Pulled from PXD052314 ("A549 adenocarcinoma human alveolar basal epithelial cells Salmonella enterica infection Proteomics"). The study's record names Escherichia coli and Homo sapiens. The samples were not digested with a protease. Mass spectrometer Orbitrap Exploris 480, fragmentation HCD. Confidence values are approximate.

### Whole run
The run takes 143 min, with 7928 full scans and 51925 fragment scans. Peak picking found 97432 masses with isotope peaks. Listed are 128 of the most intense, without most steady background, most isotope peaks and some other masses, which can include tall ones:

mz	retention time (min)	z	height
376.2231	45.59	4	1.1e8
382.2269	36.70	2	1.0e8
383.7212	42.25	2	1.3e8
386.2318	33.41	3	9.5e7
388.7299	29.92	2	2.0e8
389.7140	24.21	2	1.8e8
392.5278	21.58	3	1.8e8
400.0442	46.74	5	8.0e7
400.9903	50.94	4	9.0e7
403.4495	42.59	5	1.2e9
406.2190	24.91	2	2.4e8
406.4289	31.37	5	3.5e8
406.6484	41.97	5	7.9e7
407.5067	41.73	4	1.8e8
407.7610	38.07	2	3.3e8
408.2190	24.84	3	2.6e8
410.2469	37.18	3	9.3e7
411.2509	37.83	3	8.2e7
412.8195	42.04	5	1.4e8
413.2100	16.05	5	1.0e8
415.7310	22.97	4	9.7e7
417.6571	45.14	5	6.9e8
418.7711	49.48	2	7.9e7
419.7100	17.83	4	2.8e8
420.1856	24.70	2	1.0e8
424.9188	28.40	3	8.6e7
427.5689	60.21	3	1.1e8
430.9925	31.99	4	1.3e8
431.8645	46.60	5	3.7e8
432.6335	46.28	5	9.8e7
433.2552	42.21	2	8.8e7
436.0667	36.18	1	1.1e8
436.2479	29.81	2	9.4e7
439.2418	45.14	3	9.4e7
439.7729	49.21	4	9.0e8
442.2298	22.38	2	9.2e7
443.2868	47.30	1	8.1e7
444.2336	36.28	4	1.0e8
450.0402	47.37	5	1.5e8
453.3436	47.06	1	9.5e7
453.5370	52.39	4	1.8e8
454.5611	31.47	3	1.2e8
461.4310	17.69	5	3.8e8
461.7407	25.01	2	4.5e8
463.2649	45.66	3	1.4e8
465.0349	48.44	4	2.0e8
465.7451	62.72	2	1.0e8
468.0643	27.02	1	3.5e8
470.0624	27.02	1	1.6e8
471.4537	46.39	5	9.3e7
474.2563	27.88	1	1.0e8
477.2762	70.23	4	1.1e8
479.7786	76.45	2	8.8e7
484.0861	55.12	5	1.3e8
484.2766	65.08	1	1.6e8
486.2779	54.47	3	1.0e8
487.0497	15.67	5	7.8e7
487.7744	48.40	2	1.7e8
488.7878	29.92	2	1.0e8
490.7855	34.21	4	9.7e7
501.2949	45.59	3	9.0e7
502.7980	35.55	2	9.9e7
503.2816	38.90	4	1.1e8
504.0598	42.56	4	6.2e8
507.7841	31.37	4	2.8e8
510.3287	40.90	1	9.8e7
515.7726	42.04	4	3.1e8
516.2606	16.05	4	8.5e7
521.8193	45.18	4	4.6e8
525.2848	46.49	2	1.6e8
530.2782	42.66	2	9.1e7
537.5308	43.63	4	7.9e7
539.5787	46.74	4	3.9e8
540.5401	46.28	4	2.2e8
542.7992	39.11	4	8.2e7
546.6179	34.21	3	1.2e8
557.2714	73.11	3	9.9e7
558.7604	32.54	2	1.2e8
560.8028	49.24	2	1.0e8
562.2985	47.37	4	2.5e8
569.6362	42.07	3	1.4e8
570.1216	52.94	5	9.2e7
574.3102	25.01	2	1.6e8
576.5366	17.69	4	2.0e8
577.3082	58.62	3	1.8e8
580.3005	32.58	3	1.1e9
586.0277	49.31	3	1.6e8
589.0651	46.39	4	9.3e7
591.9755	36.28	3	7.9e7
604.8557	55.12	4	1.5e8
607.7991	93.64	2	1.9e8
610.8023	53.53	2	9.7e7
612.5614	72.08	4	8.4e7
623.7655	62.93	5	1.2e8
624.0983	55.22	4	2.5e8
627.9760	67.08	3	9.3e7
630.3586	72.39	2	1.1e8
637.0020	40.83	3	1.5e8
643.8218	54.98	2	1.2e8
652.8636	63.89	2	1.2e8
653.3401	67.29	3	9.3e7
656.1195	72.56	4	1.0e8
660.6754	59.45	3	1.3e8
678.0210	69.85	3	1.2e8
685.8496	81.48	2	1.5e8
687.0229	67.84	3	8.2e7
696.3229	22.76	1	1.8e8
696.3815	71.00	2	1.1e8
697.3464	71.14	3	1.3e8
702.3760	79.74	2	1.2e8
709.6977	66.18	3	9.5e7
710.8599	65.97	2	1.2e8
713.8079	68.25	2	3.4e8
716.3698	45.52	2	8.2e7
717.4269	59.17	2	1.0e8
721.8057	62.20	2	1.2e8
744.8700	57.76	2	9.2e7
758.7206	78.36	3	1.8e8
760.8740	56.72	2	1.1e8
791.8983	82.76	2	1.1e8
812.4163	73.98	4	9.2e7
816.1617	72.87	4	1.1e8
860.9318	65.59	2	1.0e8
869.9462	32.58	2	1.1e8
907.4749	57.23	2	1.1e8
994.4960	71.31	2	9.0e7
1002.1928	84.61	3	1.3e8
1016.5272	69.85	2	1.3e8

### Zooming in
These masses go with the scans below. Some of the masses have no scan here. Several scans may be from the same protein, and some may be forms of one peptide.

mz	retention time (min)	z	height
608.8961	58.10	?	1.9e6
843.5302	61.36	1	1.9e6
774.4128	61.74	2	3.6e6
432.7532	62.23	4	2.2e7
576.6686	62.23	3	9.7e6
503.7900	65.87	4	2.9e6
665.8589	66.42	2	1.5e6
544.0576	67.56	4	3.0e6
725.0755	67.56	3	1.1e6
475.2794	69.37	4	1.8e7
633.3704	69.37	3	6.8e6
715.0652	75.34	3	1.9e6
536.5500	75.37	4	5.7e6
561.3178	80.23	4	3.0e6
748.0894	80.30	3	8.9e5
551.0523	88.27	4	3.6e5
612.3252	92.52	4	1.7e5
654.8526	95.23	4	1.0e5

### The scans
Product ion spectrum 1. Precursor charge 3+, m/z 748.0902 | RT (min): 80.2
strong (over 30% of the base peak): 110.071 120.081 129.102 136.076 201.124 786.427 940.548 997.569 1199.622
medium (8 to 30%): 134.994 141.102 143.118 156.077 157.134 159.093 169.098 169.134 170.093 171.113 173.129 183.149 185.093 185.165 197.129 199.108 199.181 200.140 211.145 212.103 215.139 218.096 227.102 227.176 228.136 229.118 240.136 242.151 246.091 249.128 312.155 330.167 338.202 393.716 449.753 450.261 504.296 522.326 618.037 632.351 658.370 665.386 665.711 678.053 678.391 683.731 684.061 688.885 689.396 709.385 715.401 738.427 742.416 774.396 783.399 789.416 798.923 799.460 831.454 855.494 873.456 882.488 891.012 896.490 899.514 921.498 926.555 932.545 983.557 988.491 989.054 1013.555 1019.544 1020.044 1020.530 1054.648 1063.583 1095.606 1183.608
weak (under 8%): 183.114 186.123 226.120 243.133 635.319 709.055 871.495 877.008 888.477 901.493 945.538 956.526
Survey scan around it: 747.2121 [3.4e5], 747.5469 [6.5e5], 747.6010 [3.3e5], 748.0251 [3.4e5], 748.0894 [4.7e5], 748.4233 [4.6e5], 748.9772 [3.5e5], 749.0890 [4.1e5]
Proposed peptide: SLRFPGQLNADLRKLAVNMV (confidence 99%)
What each peak is: [(201.124, "b2"), (120.081, "imm F"), (997.569, "b18 2+"), (786.427, "b7"), (940.548, "b17 2+"), (1199.622, "b11"), (173.129, "a2"), (891.012, "b16 2+"), (249.128, "y2"), (899.514, "b8"), (742.416, "precursor-NH3 3+"), (855.494, "b15 2+"), (989.054, "b18-NH3 2+"), (393.716, "b7 2+"), (450.261, "b8 2+"), (658.370, "b6"), (1013.555, "b9"), (522.326, "y9 2+"), (504.296, "b4"), (882.488, "b8-NH3"), (183.114, "b2-H2O")]

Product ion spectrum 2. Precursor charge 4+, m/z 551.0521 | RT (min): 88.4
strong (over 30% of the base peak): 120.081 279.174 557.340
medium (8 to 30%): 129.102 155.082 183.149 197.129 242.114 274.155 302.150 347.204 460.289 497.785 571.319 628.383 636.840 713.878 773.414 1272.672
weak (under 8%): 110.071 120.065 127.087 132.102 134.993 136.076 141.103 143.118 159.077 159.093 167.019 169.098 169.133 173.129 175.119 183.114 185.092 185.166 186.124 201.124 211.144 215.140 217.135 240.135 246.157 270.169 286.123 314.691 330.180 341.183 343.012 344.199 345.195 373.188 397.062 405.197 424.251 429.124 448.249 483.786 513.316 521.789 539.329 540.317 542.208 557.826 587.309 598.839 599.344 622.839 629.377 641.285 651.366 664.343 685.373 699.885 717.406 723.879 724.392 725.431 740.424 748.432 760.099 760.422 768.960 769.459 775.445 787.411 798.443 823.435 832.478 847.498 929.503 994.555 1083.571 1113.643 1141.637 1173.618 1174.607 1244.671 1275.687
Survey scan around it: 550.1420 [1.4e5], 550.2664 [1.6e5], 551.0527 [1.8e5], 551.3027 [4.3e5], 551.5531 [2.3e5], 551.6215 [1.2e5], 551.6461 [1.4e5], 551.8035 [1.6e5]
Proposed peptide: VPFPRLHFFMPGFAPLTAR (confidence 99%)
What each peak is: [(557.340, "y5"), (120.081, "imm F"), (279.174, "y5 2+"), (460.289, "y4"), (636.840, "b10 2+"), (713.878, "b12 2+"), (571.319, "b9 2+"), (347.204, "y3"), (1272.672, "b10"), (183.149, "internal-PL-CO"), (497.785, "b8 2+"), (628.383, "y6"), (155.082, "internal-PG"), (302.150, "internal-PGF"), (197.129, "b2"), (175.119, "y1"), (1141.637, "b9"), (110.071, "imm H"), (211.144, "internal-PL"), (847.498, "b7"), (787.411, "b13 2+"), (1244.671, "a10"), (424.251, "b7 2+"), (994.555, "b8"), (169.133, "a2"), (540.317, "y5-NH3"), (775.445, "y7"), (215.140, "internal-LT"), (286.123, "internal-MPG"), (798.443, "internal-PRLHFF"), (141.103, "internal-AP-CO"), (832.478, "y8"), (373.188, "internal-PGFA"), (330.180, "y3-NH3"), (246.157, "y2"), (344.199, "b3"), (685.373, "b11 2+"), (270.169, "y5-H2O 2+"), (1113.643, "a9"), (314.691, "y6 2+"), (169.098, "internal-AP"), (539.329, "y5-H2O"), (127.087, "internal-PG-CO")]

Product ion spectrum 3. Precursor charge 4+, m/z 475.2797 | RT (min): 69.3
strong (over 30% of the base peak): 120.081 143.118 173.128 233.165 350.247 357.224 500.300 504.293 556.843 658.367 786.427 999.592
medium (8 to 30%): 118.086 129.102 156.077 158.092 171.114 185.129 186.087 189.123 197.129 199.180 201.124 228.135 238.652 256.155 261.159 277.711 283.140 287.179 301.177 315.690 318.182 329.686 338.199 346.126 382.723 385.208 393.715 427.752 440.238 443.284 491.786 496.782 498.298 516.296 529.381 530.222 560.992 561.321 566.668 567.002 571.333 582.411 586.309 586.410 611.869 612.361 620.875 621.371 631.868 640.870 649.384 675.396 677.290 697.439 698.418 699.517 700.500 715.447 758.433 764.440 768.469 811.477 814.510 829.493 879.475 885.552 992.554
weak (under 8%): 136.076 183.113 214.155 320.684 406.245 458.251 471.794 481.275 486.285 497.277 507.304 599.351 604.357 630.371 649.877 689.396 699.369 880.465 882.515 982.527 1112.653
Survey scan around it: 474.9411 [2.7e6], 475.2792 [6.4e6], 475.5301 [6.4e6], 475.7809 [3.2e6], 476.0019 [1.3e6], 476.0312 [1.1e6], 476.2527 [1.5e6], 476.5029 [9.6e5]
Relative to scan 1, this peptide measures about 344.16 Da lighter. The peaks in common include that scan's b2, b4, b6, b7 and b7 2+. Shifted by that mass, divided by the ion's charge: that scan's y9 2+ to 350.247 (y6 2+ here).
Proposed peptide: SLRFPGQLNADLRKLAV (confidence 99%)
What each peak is: [(173.128, "a2"), (504.293, "b4"), (120.081, "imm F"), (500.300, "y9 2+"), (556.843, "y10 2+"), (350.247, "y6 2+"), (658.367, "b6"), (357.224, "b3"), (786.427, "b7"), (999.592, "y9"), (814.510, "y7"), (885.552, "y8"), (612.361, "y11-NH3 2+"), (186.087, "internal-GQ"), (567.002, "y15 3+ isotope"), (640.870, "y12-NH3 2+"), (566.668, "y15 3+"), (443.284, "y8 2+"), (189.123, "y2"), (329.686, "b6 2+"), (201.124, "b2"), (228.135, "internal-LN"), (118.086, "y1"), (491.786, "y9-NH3 2+"), (158.092, "internal-GQ-CO"), (649.384, "y12 2+"), (611.869, "y11-H2O 2+"), (283.140, "internal-PGQ"), (758.433, "a7"), (301.177, "b5 2+"), (393.715, "b7 2+"), (620.875, "y11 2+"), (171.114, "y2-H2O"), (586.410, "y5"), (185.129, "internal-LA"), (385.208, "b7-NH3 2+"), (630.371, "a6"), (458.251, "internal-RFPG"), (689.396, "y13-NH3 2+"), (486.285, "b4-H2O"), (604.357, "y16 3+"), (183.113, "b2-H2O"), (320.684, "b6-H2O 2+")]

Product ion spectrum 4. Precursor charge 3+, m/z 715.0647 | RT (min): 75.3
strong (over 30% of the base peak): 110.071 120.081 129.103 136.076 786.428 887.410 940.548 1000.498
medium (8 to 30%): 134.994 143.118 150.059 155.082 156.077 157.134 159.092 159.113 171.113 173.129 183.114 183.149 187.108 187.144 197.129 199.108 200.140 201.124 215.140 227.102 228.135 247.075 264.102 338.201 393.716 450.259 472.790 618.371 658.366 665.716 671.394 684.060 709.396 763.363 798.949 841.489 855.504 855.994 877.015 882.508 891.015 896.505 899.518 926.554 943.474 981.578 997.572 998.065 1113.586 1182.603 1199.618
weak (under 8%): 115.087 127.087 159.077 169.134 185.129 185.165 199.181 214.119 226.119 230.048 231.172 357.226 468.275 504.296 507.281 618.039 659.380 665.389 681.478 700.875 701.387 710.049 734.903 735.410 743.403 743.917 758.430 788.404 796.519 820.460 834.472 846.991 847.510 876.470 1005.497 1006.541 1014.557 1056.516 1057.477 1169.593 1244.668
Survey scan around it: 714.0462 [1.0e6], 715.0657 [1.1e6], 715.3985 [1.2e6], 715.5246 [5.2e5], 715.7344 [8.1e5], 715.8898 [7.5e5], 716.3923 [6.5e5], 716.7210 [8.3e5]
Against scan 1, the neutral mass is about 99.08 Da lighter. Recurring here: scan 1's b7 2+, b8, b8 2+, b11, b15 2+, b16 2+, b17 2+ and b18 2+. Shifted by that mass, divided by the ion's charge: that scan's y9 2+ to 472.790 (y8 2+ here).
Proposed peptide: SLRFPGQLNADLRKLAVNM (confidence 99%)
What each peak is: [(120.081, "imm F"), (786.428, "b7"), (940.548, "b17 2+"), (264.102, "y2"), (891.015, "b16 2+"), (173.129, "a2"), (1199.618, "b11"), (247.075, "y2-NH3"), (1182.603, "b11-NH3"), (201.124, "b2"), (658.366, "b6"), (150.059, "y1"), (472.790, "y8 2+"), (393.716, "b7 2+"), (899.518, "b8"), (450.259, "b8 2+"), (338.201, "y6 2+"), (709.396, "precursor-NH3 3+"), (855.504, "b15 2+"), (997.572, "b18 2+"), (183.114, "b2-H2O"), (798.949, "b14 2+"), (882.508, "b16-NH3 2+"), (820.460, "y15 2+"), (504.296, "b4"), (357.226, "b3"), (758.430, "a7"), (735.410, "b13 2+ isotope"), (734.903, "b13 2+"), (846.991, "b15-NH3 2+"), (1244.668, "y11"), (507.281, "b9 2+")]

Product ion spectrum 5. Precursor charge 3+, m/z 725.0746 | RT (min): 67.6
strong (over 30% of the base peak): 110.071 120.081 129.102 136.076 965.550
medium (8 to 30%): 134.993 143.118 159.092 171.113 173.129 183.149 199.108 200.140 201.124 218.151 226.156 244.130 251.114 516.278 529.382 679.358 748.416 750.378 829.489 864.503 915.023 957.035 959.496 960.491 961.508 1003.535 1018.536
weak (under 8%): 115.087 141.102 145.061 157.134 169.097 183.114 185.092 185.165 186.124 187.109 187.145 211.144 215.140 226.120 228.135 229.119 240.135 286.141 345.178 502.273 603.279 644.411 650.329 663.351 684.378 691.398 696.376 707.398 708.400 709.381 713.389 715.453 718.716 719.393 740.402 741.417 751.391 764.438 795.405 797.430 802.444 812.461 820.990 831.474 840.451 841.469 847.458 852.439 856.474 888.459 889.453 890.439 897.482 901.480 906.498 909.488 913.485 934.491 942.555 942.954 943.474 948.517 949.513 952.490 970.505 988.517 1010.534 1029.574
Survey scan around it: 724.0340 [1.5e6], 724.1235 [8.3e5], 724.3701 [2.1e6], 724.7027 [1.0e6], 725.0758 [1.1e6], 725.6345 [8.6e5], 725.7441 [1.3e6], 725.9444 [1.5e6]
Proposed peptide: SGVTTSLRFPGQLNADLRKL (confidence 99%)
What each peak is: [(120.081, "imm F"), (965.550, "y17 2+"), (915.023, "y16 2+"), (529.382, "y4"), (864.503, "y15 2+"), (829.489, "y7"), (244.130, "b3"), (200.140, "y3-NH3 2+"), (957.035, "y17-NH3 2+"), (719.393, "precursor-NH3 3+"), (820.990, "y14 2+"), (949.513, "b9"), (345.178, "b4"), (715.453, "y6"), (764.438, "y13 2+"), (226.120, "b3-H2O"), (812.461, "y7-NH3"), (948.517, "b18-H2O 2+"), (145.061, "b2"), (644.411, "y5"), (802.444, "b8")]

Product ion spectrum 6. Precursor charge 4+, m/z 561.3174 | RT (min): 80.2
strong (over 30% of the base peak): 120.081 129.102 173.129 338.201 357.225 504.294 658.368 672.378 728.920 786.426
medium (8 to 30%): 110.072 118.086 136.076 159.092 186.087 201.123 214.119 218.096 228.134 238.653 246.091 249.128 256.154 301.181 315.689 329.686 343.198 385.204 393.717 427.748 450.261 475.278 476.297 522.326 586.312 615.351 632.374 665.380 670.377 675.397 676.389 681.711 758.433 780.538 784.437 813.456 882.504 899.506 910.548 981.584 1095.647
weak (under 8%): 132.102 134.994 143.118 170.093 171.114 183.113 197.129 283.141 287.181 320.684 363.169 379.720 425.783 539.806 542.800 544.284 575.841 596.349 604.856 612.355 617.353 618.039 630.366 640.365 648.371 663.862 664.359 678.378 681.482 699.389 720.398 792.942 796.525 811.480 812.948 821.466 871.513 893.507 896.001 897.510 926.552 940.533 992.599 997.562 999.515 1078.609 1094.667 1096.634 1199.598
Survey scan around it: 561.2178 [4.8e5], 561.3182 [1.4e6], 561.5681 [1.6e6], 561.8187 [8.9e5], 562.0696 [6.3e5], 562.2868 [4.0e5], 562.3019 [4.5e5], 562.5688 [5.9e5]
The same neutral mass as scan 1, in a different charge state and at about the same time. Shared peaks include scan 1's b7 2+, b8, b8 2+, b11, b17 2+, b18 2+, y2 and y9 2+.
Proposed peptide: SLRFPGQLNADLRKLAVNMV (confidence 99%)
What each peak is: [(786.426, "b7"), (173.129, "a2"), (504.294, "b4"), (658.368, "b6"), (672.378, "y12 2+"), (120.081, "imm F"), (728.920, "y13 2+"), (357.225, "b3"), (118.086, "y1"), (393.717, "b7 2+"), (249.128, "y2"), (201.123, "b2"), (522.326, "y9 2+"), (758.433, "a7"), (899.506, "b8"), (218.096, "internal-NM-CO"), (329.686, "b6 2+"), (246.091, "internal-NM"), (228.134, "internal-LN"), (186.087, "internal-GQ"), (476.297, "a4"), (450.261, "b8 2+"), (882.504, "b16-NH3 2+"), (615.351, "y11 2+"), (385.204, "b7-NH3 2+"), (301.181, "b5 2+"), (665.380, "b18 3+"), (214.119, "internal-VN"), (813.456, "y15-NH3 2+ isotope"), (784.437, "y14-NH3 2+"), (664.359, "y12-NH3 2+ isotope"), (143.118, "internal-AV-CO"), (363.169, "y3"), (792.942, "y14 2+"), (663.862, "y12-NH3 2+"), (1199.598, "b11"), (871.513, "a8"), (720.398, "y13-NH3 2+"), (171.114, "internal-AV"), (542.800, "b10 2+"), (821.466, "y15 2+"), (812.948, "y15-NH3 2+"), (640.365, "b6-H2O"), (320.684, "b6-H2O 2+"), (940.533, "b17 2+"), (997.562, "b18 2+"), (283.141, "internal-PGQ"), (183.113, "b2-H2O")]

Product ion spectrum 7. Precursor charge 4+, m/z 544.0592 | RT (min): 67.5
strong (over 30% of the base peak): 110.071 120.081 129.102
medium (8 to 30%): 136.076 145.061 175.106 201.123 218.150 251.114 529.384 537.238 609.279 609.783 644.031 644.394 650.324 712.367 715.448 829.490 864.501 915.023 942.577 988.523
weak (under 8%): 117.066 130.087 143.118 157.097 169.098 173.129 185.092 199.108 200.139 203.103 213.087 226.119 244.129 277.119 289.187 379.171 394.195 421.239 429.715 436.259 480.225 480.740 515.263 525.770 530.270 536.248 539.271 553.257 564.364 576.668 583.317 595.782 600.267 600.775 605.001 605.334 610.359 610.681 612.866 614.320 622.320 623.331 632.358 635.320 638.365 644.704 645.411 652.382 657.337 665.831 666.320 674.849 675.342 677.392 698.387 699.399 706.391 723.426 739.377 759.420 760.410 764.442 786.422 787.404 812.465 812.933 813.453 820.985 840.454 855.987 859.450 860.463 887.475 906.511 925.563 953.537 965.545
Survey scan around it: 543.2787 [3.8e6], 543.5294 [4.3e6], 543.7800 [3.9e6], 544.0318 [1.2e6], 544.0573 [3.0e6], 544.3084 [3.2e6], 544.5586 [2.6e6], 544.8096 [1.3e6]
The same neutral mass as scan 5, at another charge and at about the same time. Shared peaks include scan 5's y4, y6, y7, y13 2+, y14 2+, y15 2+, y16 2+ and y17 2+.
Proposed peptide: SGVTTSLRFPGQLNADLRKL (confidence 99%)
What each peak is: [(120.081, "imm F"), (829.490, "y7"), (864.501, "y15 2+"), (529.384, "y4"), (715.448, "y6"), (145.061, "b2"), (644.031, "y17 3+"), (942.577, "y8"), (915.023, "y16 2+"), (244.129, "b3"), (200.139, "y3-NH3 2+"), (812.465, "y7-NH3"), (855.987, "y15-NH3 2+"), (965.545, "y17 2+"), (117.066, "a2"), (820.985, "y14 2+"), (906.511, "y16-NH3 2+"), (764.442, "y13 2+"), (226.119, "b3-H2O"), (576.668, "y15 3+"), (677.392, "y12-H2O 2+")]

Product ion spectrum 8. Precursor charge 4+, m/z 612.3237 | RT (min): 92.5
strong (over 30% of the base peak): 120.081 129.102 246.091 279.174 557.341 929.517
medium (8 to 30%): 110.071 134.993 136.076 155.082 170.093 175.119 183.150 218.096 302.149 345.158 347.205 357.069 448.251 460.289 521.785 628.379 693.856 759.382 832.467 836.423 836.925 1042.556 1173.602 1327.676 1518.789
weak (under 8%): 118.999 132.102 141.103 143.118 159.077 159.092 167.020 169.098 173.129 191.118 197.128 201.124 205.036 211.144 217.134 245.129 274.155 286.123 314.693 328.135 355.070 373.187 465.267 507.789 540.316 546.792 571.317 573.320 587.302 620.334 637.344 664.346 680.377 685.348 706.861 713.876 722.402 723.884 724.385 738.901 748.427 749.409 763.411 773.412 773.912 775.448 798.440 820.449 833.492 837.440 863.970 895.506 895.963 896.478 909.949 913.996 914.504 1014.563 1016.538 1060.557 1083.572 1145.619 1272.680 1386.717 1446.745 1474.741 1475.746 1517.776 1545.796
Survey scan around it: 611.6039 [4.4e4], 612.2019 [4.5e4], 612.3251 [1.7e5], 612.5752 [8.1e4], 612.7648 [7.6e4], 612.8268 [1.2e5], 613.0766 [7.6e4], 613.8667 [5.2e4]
Against scan 2, the neutral mass is about 245.09 Da heavier. The peaks in common include that scan's y3, y4, y5, y5 2+, y6, y6 2+, y7 and y8. Moved by the same mass, divided by the ion's charge: that scan's b7 2+ to 546.792 (b9 2+ here), b8 2+ to 620.334 (b10 2+ here), b9 to 1386.717 (b11 here), b9 2+ to 693.856 (b11 2+ here), b10 2+ to 759.382 (b12 2+ here).
Proposed peptide: NMVPFPRLHFFMPGFAPLTAR (confidence 99%)
What each peak is: [(557.341, "y5"), (120.081, "imm F"), (279.174, "y5 2+"), (246.091, "b2"), (929.517, "y9"), (345.158, "b3"), (218.096, "a2"), (460.289, "y4"), (347.205, "y3"), (628.379, "y6"), (832.467, "y8"), (183.150, "internal-PL-CO"), (759.382, "b12 2+"), (1042.556, "y10-H2O"), (302.149, "internal-PGF"), (693.856, "b11 2+"), (521.785, "y10-H2O 2+"), (155.082, "internal-PG"), (836.925, "b14 2+ isotope"), (175.119, "y1"), (836.423, "b14 2+"), (110.071, "imm H"), (465.267, "y9 2+"), (748.427, "internal-PFPRLH"), (775.448, "y7"), (373.187, "internal-PGFA"), (217.134, "internal-PF-CO"), (211.144, "internal-PL"), (1475.746, "y13-NH3 isotope"), (620.334, "b10 2+"), (1060.557, "y10"), (540.316, "y5-NH3"), (286.123, "internal-MPG"), (798.440, "internal-PRLHFF"), (245.129, "internal-PF"), (1474.741, "y13-NH3"), (546.792, "b9 2+"), (169.098, "internal-AP"), (909.949, "b15 2+"), (1386.717, "b11"), (141.103, "internal-AP-CO"), (685.348, "b11-NH3 2+"), (197.128, "internal-VP"), (314.693, "y6 2+"), (328.135, "b3-NH3")]

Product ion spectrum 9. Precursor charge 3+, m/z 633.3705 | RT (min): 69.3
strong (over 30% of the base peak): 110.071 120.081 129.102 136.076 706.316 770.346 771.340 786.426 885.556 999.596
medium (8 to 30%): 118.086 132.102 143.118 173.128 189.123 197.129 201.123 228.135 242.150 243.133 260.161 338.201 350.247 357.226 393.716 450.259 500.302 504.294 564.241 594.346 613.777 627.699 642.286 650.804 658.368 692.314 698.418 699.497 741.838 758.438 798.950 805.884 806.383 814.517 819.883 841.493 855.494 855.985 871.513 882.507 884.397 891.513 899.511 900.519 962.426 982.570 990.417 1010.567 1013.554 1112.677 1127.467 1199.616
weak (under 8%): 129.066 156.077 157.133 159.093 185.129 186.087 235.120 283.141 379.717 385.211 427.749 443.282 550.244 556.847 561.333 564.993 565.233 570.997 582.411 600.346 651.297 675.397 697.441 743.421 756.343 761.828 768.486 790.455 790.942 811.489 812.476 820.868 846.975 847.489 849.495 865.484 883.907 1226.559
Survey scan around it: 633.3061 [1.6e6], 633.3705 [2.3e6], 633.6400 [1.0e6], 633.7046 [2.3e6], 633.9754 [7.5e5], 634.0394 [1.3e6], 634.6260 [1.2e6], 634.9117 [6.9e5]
Same neutral mass as scan 3, in a different charge state and at about the same time. Shared peaks include that scan's y2, y6 2+, y7, y8, y8 2+, y9, y9 2+ and y10 2+.
Proposed peptide: SLRFPGQLNADLRKLAV (confidence 99%)
What each peak is: [(786.426, "b7"), (999.596, "y9"), (120.081, "imm F"), (885.556, "y8"), (658.368, "b6"), (814.517, "y7"), (173.128, "a2"), (393.716, "b7 2+"), (798.950, "b14 2+"), (899.511, "b8"), (504.294, "b4"), (189.123, "y2"), (1199.616, "b11"), (882.507, "b16-NH3 2+"), (1112.677, "y10"), (350.247, "y6 2+"), (201.123, "b2"), (871.513, "a8"), (627.699, "precursor-NH3 3+"), (855.494, "b15 2+"), (118.086, "y1"), (982.570, "y9-NH3"), (357.226, "b3"), (450.259, "b8 2+"), (500.302, "y9 2+"), (1013.554, "b9"), (443.282, "y8 2+"), (846.975, "b15-NH3 2+"), (556.847, "y10 2+"), (849.495, "y15 2+"), (283.141, "internal-PGQ")]

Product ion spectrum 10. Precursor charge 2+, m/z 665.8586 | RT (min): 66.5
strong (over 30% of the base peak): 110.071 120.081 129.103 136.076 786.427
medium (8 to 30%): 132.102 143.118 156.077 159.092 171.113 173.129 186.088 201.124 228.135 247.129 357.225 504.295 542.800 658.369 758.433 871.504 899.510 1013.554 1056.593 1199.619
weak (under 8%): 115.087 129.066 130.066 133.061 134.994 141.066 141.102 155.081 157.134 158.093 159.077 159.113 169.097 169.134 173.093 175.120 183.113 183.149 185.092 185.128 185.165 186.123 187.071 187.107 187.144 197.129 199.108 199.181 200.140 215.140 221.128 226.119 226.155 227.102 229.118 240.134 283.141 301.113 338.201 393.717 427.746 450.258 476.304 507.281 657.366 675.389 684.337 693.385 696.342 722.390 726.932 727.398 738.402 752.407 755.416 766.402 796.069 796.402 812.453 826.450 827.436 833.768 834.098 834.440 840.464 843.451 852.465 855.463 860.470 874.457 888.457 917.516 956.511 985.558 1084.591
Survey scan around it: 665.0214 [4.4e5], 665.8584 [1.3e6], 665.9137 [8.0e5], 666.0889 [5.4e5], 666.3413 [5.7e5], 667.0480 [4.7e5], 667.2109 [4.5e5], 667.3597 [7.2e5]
Relative to scan 9, the neutral mass is about 567.39 Da lighter. Recurring here: that scan's b4, b6, b7, b7 2+, b8, b8 2+, b9 and b11. Moved by the same mass: that scan's y7 to 247.129 (y2 here).
Proposed peptide: SLRFPGQLNADL (confidence 99%)
What each peak is: [(120.081, "imm F"), (786.427, "b7"), (173.129, "a2"), (899.510, "b8"), (201.124, "b2"), (132.102, "y1"), (357.225, "b3"), (1013.554, "b9"), (504.295, "b4"), (247.129, "y2"), (658.369, "b6"), (1056.593, "a10"), (542.800, "b10 2+"), (758.433, "a7"), (1199.619, "b11"), (393.717, "b7 2+"), (450.258, "b8 2+"), (1084.591, "b10"), (283.141, "internal-PGQ"), (183.113, "b2-H2O"), (229.118, "y2-H2O"), (301.113, "internal-NAD"), (985.558, "a9"), (507.281, "b9 2+")]

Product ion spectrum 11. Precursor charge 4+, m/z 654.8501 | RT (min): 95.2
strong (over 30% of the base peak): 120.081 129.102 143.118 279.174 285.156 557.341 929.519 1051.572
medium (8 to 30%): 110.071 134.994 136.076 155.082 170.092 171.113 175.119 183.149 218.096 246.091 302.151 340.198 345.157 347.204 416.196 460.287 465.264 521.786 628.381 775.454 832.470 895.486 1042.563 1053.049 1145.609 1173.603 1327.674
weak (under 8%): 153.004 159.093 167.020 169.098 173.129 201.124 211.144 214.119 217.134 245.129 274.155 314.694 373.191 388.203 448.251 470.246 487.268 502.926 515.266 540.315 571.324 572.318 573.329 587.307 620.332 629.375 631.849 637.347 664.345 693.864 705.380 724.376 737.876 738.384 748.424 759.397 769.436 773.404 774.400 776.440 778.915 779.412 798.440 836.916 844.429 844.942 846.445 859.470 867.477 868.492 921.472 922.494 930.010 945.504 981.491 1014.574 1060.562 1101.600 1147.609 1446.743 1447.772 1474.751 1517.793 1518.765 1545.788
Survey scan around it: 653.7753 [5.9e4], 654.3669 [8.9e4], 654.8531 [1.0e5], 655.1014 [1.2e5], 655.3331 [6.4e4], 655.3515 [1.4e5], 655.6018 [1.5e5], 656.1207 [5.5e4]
Relative to scan 8, the neutral mass is about 170.11 Da heavier. Recurring here: that scan's y5 2+, y6, y6 2+, y7, y8, y9, y9 2+ and y10. Moved by the same mass, divided by the ion's charge: that scan's b2 to 416.196 (b4 here), b3 to 515.266 (b5 here), b9 2+ to 631.849 (b11 2+ here), b10 2+ to 705.380 (b12 2+ here), b11 2+ to 778.915 (b13 2+ here).
Proposed peptide: AVNMVPFPRLHFFMPGFAPLTAR (confidence 99%)
What each peak is: [(557.341, "y5"), (120.081, "imm F"), (143.118, "a2"), (929.519, "y9"), (279.174, "y5 2+"), (1051.572, "y18 2+"), (285.156, "b3"), (246.091, "internal-NM"), (171.113, "b2"), (416.196, "b4"), (460.287, "y4"), (345.157, "internal-VNM"), (628.381, "y6"), (347.204, "y3"), (832.470, "y8"), (218.096, "internal-NM-CO"), (465.264, "y9 2+"), (302.151, "internal-PGF"), (183.149, "internal-PL-CO"), (110.071, "imm H"), (155.082, "internal-PG"), (775.454, "y7"), (175.119, "y1"), (779.412, "b13 2+ isotope"), (844.429, "b14 2+"), (748.424, "internal-PFPRLH"), (515.266, "b5"), (211.144, "internal-PL"), (778.915, "b13 2+"), (1060.562, "y10"), (388.203, "a4"), (217.134, "internal-PF-CO"), (921.472, "b16 2+"), (214.119, "internal-VN"), (798.440, "internal-PRLHFF"), (738.384, "y13-NH3 2+ isotope"), (487.268, "a5"), (169.098, "internal-AP"), (540.315, "y5-NH3"), (705.380, "b12 2+"), (737.876, "y13-NH3 2+"), (631.849, "b11 2+"), (245.129, "internal-PF"), (314.694, "y6 2+")]

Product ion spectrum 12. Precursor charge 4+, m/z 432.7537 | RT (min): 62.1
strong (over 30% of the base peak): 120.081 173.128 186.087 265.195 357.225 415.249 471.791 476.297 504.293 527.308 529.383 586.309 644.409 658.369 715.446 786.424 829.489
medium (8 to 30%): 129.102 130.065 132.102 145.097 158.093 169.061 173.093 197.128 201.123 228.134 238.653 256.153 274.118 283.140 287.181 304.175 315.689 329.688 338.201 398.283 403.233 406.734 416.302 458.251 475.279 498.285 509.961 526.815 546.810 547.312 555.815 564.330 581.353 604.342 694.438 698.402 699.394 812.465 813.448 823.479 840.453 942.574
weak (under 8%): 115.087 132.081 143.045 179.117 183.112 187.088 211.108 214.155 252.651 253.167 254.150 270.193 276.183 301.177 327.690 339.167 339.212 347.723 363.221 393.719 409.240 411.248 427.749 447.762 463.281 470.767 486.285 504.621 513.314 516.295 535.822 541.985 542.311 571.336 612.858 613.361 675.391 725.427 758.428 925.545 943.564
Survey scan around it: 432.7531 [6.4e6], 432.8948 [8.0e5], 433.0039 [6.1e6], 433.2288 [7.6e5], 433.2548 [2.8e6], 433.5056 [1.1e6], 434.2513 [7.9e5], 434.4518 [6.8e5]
Compared with scan 9, this peptide measures about 170.10 Da lighter. Recurring here: scan 9's b2, b3, b4, b6, b7 and b7 2+. Shifted by that mass, divided by the ion's charge: scan 9's y6 2+ to 265.195 (y4 2+ here), y7 to 644.409 (y5 here), y8 to 715.446 (y6 here), y9 to 829.489 (y7 here), y9 2+ to 415.249 (y7 2+ here).
Proposed peptide: SLRFPGQLNADLRKL (confidence 99%)
What each peak is: [(173.128, "a2"), (504.293, "b4"), (829.489, "y7"), (357.225, "b3"), (529.383, "y4"), (715.446, "y6"), (644.409, "y5"), (658.369, "b6"), (265.195, "y4 2+"), (471.791, "y8 2+"), (415.249, "y7 2+"), (527.308, "y9-NH3 2+"), (120.081, "imm F"), (476.297, "a4"), (786.424, "b7"), (186.087, "internal-GQ"), (812.465, "y7-NH3"), (416.302, "y3"), (942.574, "y8"), (526.815, "y9-H2O 2+"), (564.330, "y10 2+"), (555.815, "y10-NH3 2+"), (329.688, "b6 2+"), (458.251, "internal-RFPG"), (228.134, "internal-LN"), (201.123, "b2"), (406.734, "y7-NH3 2+"), (509.961, "y13 3+"), (604.342, "y11-NH3 2+"), (283.140, "internal-PGQ"), (304.175, "internal-RF"), (132.102, "y1"), (158.093, "internal-GQ-CO"), (463.281, "y8-NH3 2+"), (183.112, "b2-H2O"), (613.361, "y11 2+ isotope"), (535.822, "y9 2+"), (486.285, "b4-H2O"), (513.314, "internal-DLRK"), (276.183, "internal-RF-CO"), (758.428, "a7"), (393.719, "b7 2+"), (301.177, "b5 2+"), (612.858, "y11 2+"), (925.545, "y8-NH3"), (179.117, "b3 2+"), (252.651, "b4 2+"), (270.193, "internal-LR"), (339.212, "b3-H2O")]

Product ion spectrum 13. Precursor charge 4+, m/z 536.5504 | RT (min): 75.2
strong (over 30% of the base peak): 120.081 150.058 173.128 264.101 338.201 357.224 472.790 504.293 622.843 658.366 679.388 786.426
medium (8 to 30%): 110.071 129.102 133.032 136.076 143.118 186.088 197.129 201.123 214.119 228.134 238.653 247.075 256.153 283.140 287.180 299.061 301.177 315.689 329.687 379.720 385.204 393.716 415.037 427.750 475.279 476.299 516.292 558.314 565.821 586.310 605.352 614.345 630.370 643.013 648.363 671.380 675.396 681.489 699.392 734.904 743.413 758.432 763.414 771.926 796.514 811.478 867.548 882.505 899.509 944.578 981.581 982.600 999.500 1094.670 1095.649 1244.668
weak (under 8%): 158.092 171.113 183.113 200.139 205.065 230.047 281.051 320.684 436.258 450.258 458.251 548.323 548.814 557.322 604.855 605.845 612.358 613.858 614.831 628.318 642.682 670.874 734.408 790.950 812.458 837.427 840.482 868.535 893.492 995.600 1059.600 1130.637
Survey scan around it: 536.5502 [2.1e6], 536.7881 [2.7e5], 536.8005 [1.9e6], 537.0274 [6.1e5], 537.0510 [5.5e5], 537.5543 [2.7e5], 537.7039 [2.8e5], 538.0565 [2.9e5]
Same neutral mass as scan 4, in a different charge state and at about the same time. Shared peaks include scan 4's b8, b8 2+, b13 2+, y1, y2, y6 2+, y8 2+ and y11.
Proposed peptide: SLRFPGQLNADLRKLAVNM (confidence 99%)
What each peak is: [(173.128, "a2"), (786.426, "b7"), (504.293, "b4"), (658.366, "b6"), (622.843, "y11 2+"), (679.388, "y12 2+"), (357.224, "b3"), (264.101, "y2"), (472.790, "y8 2+"), (338.201, "y6 2+"), (120.081, "imm F"), (150.058, "y1"), (247.075, "y2-NH3"), (476.299, "a4"), (393.716, "b7 2+"), (201.123, "b2"), (758.432, "a7"), (329.687, "b6 2+"), (648.363, "y17 3+"), (734.904, "b13 2+"), (186.088, "internal-GQ"), (771.926, "y14 2+"), (565.821, "y10 2+"), (228.134, "internal-LN"), (882.505, "b16-NH3 2+"), (763.414, "y14-NH3 2+"), (899.509, "b8"), (143.118, "internal-AV-CO"), (743.413, "y13 2+"), (301.177, "b5 2+"), (671.380, "y12-NH3 2+ isotope"), (944.578, "y8"), (214.119, "internal-VN"), (630.370, "a6"), (385.204, "b7-NH3 2+"), (1244.668, "y11"), (283.140, "internal-PGQ"), (1130.637, "y10"), (1059.600, "y9"), (734.408, "y13-H2O 2+"), (158.092, "internal-GQ-CO"), (171.113, "internal-AV"), (450.258, "b8 2+"), (320.684, "b6-H2O 2+"), (200.139, "internal-LN-CO"), (183.113, "b2-H2O"), (670.874, "y12-NH3 2+"), (458.251, "internal-RFPG")]

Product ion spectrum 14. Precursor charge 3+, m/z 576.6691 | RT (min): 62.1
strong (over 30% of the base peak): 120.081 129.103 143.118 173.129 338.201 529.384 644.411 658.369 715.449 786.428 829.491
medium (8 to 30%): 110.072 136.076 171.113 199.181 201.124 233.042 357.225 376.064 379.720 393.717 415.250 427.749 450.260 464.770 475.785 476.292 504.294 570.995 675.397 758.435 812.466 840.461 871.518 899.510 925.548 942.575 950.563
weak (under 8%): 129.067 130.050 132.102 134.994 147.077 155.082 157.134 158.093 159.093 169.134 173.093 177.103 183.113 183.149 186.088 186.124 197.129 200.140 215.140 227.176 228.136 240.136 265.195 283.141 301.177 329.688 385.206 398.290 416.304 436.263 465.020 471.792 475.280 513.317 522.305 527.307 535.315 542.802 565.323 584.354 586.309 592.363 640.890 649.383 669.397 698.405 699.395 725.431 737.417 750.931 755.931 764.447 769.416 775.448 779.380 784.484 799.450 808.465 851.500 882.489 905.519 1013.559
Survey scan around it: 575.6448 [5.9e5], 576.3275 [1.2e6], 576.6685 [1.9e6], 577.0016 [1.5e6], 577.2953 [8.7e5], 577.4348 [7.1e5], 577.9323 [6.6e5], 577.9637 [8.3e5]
The same neutral mass as scan 12, in a different charge state and at about the same time. Recurring here: scan 12's y4, y4 2+, y5, y6, y7, y7 2+, y8 and y8 2+.
Proposed peptide: SLRFPGQLNADLRKL (confidence 99%)
What each peak is: [(786.428, "b7"), (829.491, "y7"), (529.384, "y4"), (715.449, "y6"), (658.369, "b6"), (120.081, "imm F"), (644.411, "y5"), (173.129, "a2"), (812.466, "y7-NH3"), (393.717, "b7 2+"), (504.294, "b4"), (942.575, "y8"), (899.510, "b8"), (201.124, "b2"), (758.435, "a7"), (357.225, "b3"), (570.995, "precursor-NH3 3+"), (871.518, "a8"), (415.250, "y7 2+"), (450.260, "b8 2+"), (925.548, "y8-NH3"), (329.688, "b6 2+"), (385.206, "b7-NH3 2+"), (228.136, "internal-LN"), (471.792, "y8 2+"), (764.447, "y13 2+"), (132.102, "y1"), (283.141, "internal-PGQ"), (513.317, "internal-DLRK"), (183.113, "b2-H2O"), (155.082, "internal-PG"), (755.931, "y13-NH3 2+"), (265.195, "y4 2+"), (186.088, "internal-GQ"), (398.290, "y3-H2O"), (200.140, "y3-NH3 2+"), (542.802, "b10 2+"), (158.093, "internal-GQ-CO"), (882.489, "b8-NH3"), (527.307, "y9-NH3 2+"), (301.177, "b5 2+"), (1013.559, "b9")]

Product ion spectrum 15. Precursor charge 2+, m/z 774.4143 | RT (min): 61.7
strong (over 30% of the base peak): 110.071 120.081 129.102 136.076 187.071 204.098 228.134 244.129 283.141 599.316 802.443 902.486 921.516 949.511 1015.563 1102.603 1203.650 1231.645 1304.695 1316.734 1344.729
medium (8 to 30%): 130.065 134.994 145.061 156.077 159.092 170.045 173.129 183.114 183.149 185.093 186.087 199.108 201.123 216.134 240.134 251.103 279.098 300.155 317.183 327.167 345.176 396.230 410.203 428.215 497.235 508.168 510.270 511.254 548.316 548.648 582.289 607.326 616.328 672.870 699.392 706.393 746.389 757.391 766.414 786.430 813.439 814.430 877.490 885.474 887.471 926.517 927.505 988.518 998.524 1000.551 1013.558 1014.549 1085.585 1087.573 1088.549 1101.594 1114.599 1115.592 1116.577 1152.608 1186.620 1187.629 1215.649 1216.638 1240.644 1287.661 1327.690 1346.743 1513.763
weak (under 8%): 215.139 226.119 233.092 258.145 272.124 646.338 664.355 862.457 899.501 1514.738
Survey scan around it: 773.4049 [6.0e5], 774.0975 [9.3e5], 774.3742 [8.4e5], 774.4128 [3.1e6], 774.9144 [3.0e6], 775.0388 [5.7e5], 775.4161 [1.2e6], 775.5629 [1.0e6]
Relative to scan 5, this peptide measures about 625.39 Da lighter. The peaks in common include that scan's b2, b3, b4, b8 and b9. Shifted by that mass: that scan's y7 to 204.098 (y2 here).
Proposed peptide: SGVTTSLRFPGQLNA (confidence 99%)
What each peak is: [(1231.645, "b12"), (802.443, "b8"), (1203.650, "y11"), (949.511, "b9"), (1102.603, "y10"), (1304.695, "y12"), (204.098, "y2"), (921.516, "a9"), (599.316, "y6"), (244.129, "b3"), (1015.563, "y9"), (902.486, "y8"), (1316.734, "a13"), (120.081, "imm F"), (1344.729, "b13"), (283.141, "internal-PGQ"), (187.071, "y2-NH3"), (228.134, "internal-LN"), (746.389, "y7"), (201.123, "internal-VT"), (345.176, "b4"), (327.167, "b4-H2O"), (317.183, "y3"), (428.215, "b5-H2O"), (173.129, "internal-VT-CO"), (616.328, "b12 2+"), (145.061, "b2"), (1187.629, "y11-NH3 isotope"), (1085.585, "b11-H2O"), (240.134, "internal-GVT-H2O"), (186.087, "y2-H2O"), (300.155, "y3-NH3"), (582.289, "y6-NH3"), (1287.661, "y12-NH3"), (1186.620, "y11-NH3"), (510.270, "internal-PGQLN"), (183.114, "internal-VT-H2O"), (672.870, "b13 2+"), (607.326, "b12-H2O 2+"), (216.134, "a3"), (664.355, "b13-NH3 2+"), (646.338, "b7"), (226.119, "b3-H2O"), (258.145, "internal-GVT")]

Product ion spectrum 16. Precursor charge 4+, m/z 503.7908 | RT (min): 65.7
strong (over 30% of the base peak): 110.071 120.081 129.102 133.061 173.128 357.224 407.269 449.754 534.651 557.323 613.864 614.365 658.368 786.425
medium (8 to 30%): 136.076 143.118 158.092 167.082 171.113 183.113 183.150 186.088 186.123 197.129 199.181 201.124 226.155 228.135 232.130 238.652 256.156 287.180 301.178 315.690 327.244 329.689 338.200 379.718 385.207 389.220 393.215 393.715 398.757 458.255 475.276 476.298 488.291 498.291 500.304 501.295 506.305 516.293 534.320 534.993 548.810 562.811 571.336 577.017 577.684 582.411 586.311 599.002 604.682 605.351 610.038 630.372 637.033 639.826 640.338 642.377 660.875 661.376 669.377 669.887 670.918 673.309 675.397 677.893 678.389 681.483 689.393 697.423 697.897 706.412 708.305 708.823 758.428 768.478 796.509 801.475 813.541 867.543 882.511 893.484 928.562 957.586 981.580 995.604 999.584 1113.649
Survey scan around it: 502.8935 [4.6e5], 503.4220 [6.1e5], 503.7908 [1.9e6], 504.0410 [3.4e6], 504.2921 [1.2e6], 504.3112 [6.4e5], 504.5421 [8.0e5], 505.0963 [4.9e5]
Relative to scan 3, the neutral mass is about 114.04 Da heavier. Shared peaks include that scan's b2, b3, b5 2+, b6, b6 2+, b7 and b7 2+. Moved by the same mass, divided by the ion's charge: scan 3's y1 to 232.130 (y2 here), y6 2+ to 407.269 (y7 2+ here), y7 to 928.562 (y8 here), y8 to 999.584 (y9 here), y8 2+ to 500.304 (y9 2+ here).
Proposed peptide: SLRFPGQLNADLRKLAVN (confidence 99%)
What each peak is: [(173.128, "a2"), (658.368, "b6"), (786.425, "b7"), (120.081, "imm F"), (557.323, "y10 2+"), (133.061, "y1"), (407.269, "y7 2+"), (357.224, "b3"), (614.365, "y11 2+ isotope"), (613.864, "y11 2+"), (605.351, "y11-NH3 2+"), (669.377, "y12-NH3 2+"), (393.715, "b7 2+"), (796.509, "y7-NH3"), (500.304, "y9 2+"), (186.088, "internal-GQ"), (697.897, "y13-NH3 2+"), (201.124, "b2"), (758.428, "a7"), (548.810, "y10-NH3 2+"), (228.135, "internal-LN"), (232.130, "y2"), (143.118, "internal-AV-CO"), (813.541, "y7"), (329.689, "b6 2+"), (604.682, "y16 3+"), (981.580, "y9-H2O"), (706.412, "y13 2+"), (1113.649, "y10"), (171.113, "internal-AV"), (882.511, "b16-NH3 2+"), (999.584, "y9"), (301.178, "b5 2+"), (928.562, "y8"), (158.092, "internal-GQ-CO"), (642.377, "y17 3+"), (398.757, "y7-NH3 2+"), (458.255, "internal-RFPG"), (385.207, "b7-NH3 2+"), (677.893, "y12 2+"), (183.113, "b2-H2O"), (630.372, "a6")]

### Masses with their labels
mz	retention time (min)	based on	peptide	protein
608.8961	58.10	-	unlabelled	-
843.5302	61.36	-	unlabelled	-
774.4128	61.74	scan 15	SGVTTSLRFPGQLNA	TUBB3 (or a close relative)
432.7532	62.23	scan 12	SLRFPGQLNADLRKL	TUBB3 (or a close relative)
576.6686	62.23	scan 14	SLRFPGQLNADLRKL	TUBB3 (or a close relative)
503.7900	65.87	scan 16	SLRFPGQLNADLRKLAVN	TUBB3 (or a close relative)
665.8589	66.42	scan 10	SLRFPGQLNADL	TUBB3 (or a close relative)
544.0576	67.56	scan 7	SGVTTSLRFPGQLNADLRKL	TUBB3 (or a close relative)
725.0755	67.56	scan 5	SGVTTSLRFPGQLNADLRKL	TUBB3 (or a close relative)
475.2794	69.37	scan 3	SLRFPGQLNADLRKLAV	TUBB3 (or a close relative)
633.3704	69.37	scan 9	SLRFPGQLNADLRKLAV	TUBB3 (or a close relative)
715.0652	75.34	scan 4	SLRFPGQLNADLRKLAVNM	TUBB3 (or a close relative)
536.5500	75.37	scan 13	SLRFPGQLNADLRKLAVNM	TUBB3 (or a close relative)
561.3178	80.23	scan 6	SLRFPGQLNADLRKLAVNMV	TUBB3 (or a close relative)
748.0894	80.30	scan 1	SLRFPGQLNADLRKLAVNMV	TUBB3 (or a close relative)
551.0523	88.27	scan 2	VPFPRLHFFMPGFAPLTAR	TUBB3
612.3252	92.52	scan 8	NMVPFPRLHFFMPGFAPLTAR	TUBB3
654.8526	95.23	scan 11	AVNMVPFPRLHFFMPGFAPLTAR	TUBB3

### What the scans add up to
- Scans 1, 2, 3, 4, 5, 6, 7, 8, 9, 10, 11, 12, 13, 14, 15 and 16: 11 peptides of Tubulin beta-3 chain (TUBB3, Q13509). These scans cover residues 234-276 of its 450 residues. 8 of the peptides could also come from a close relative.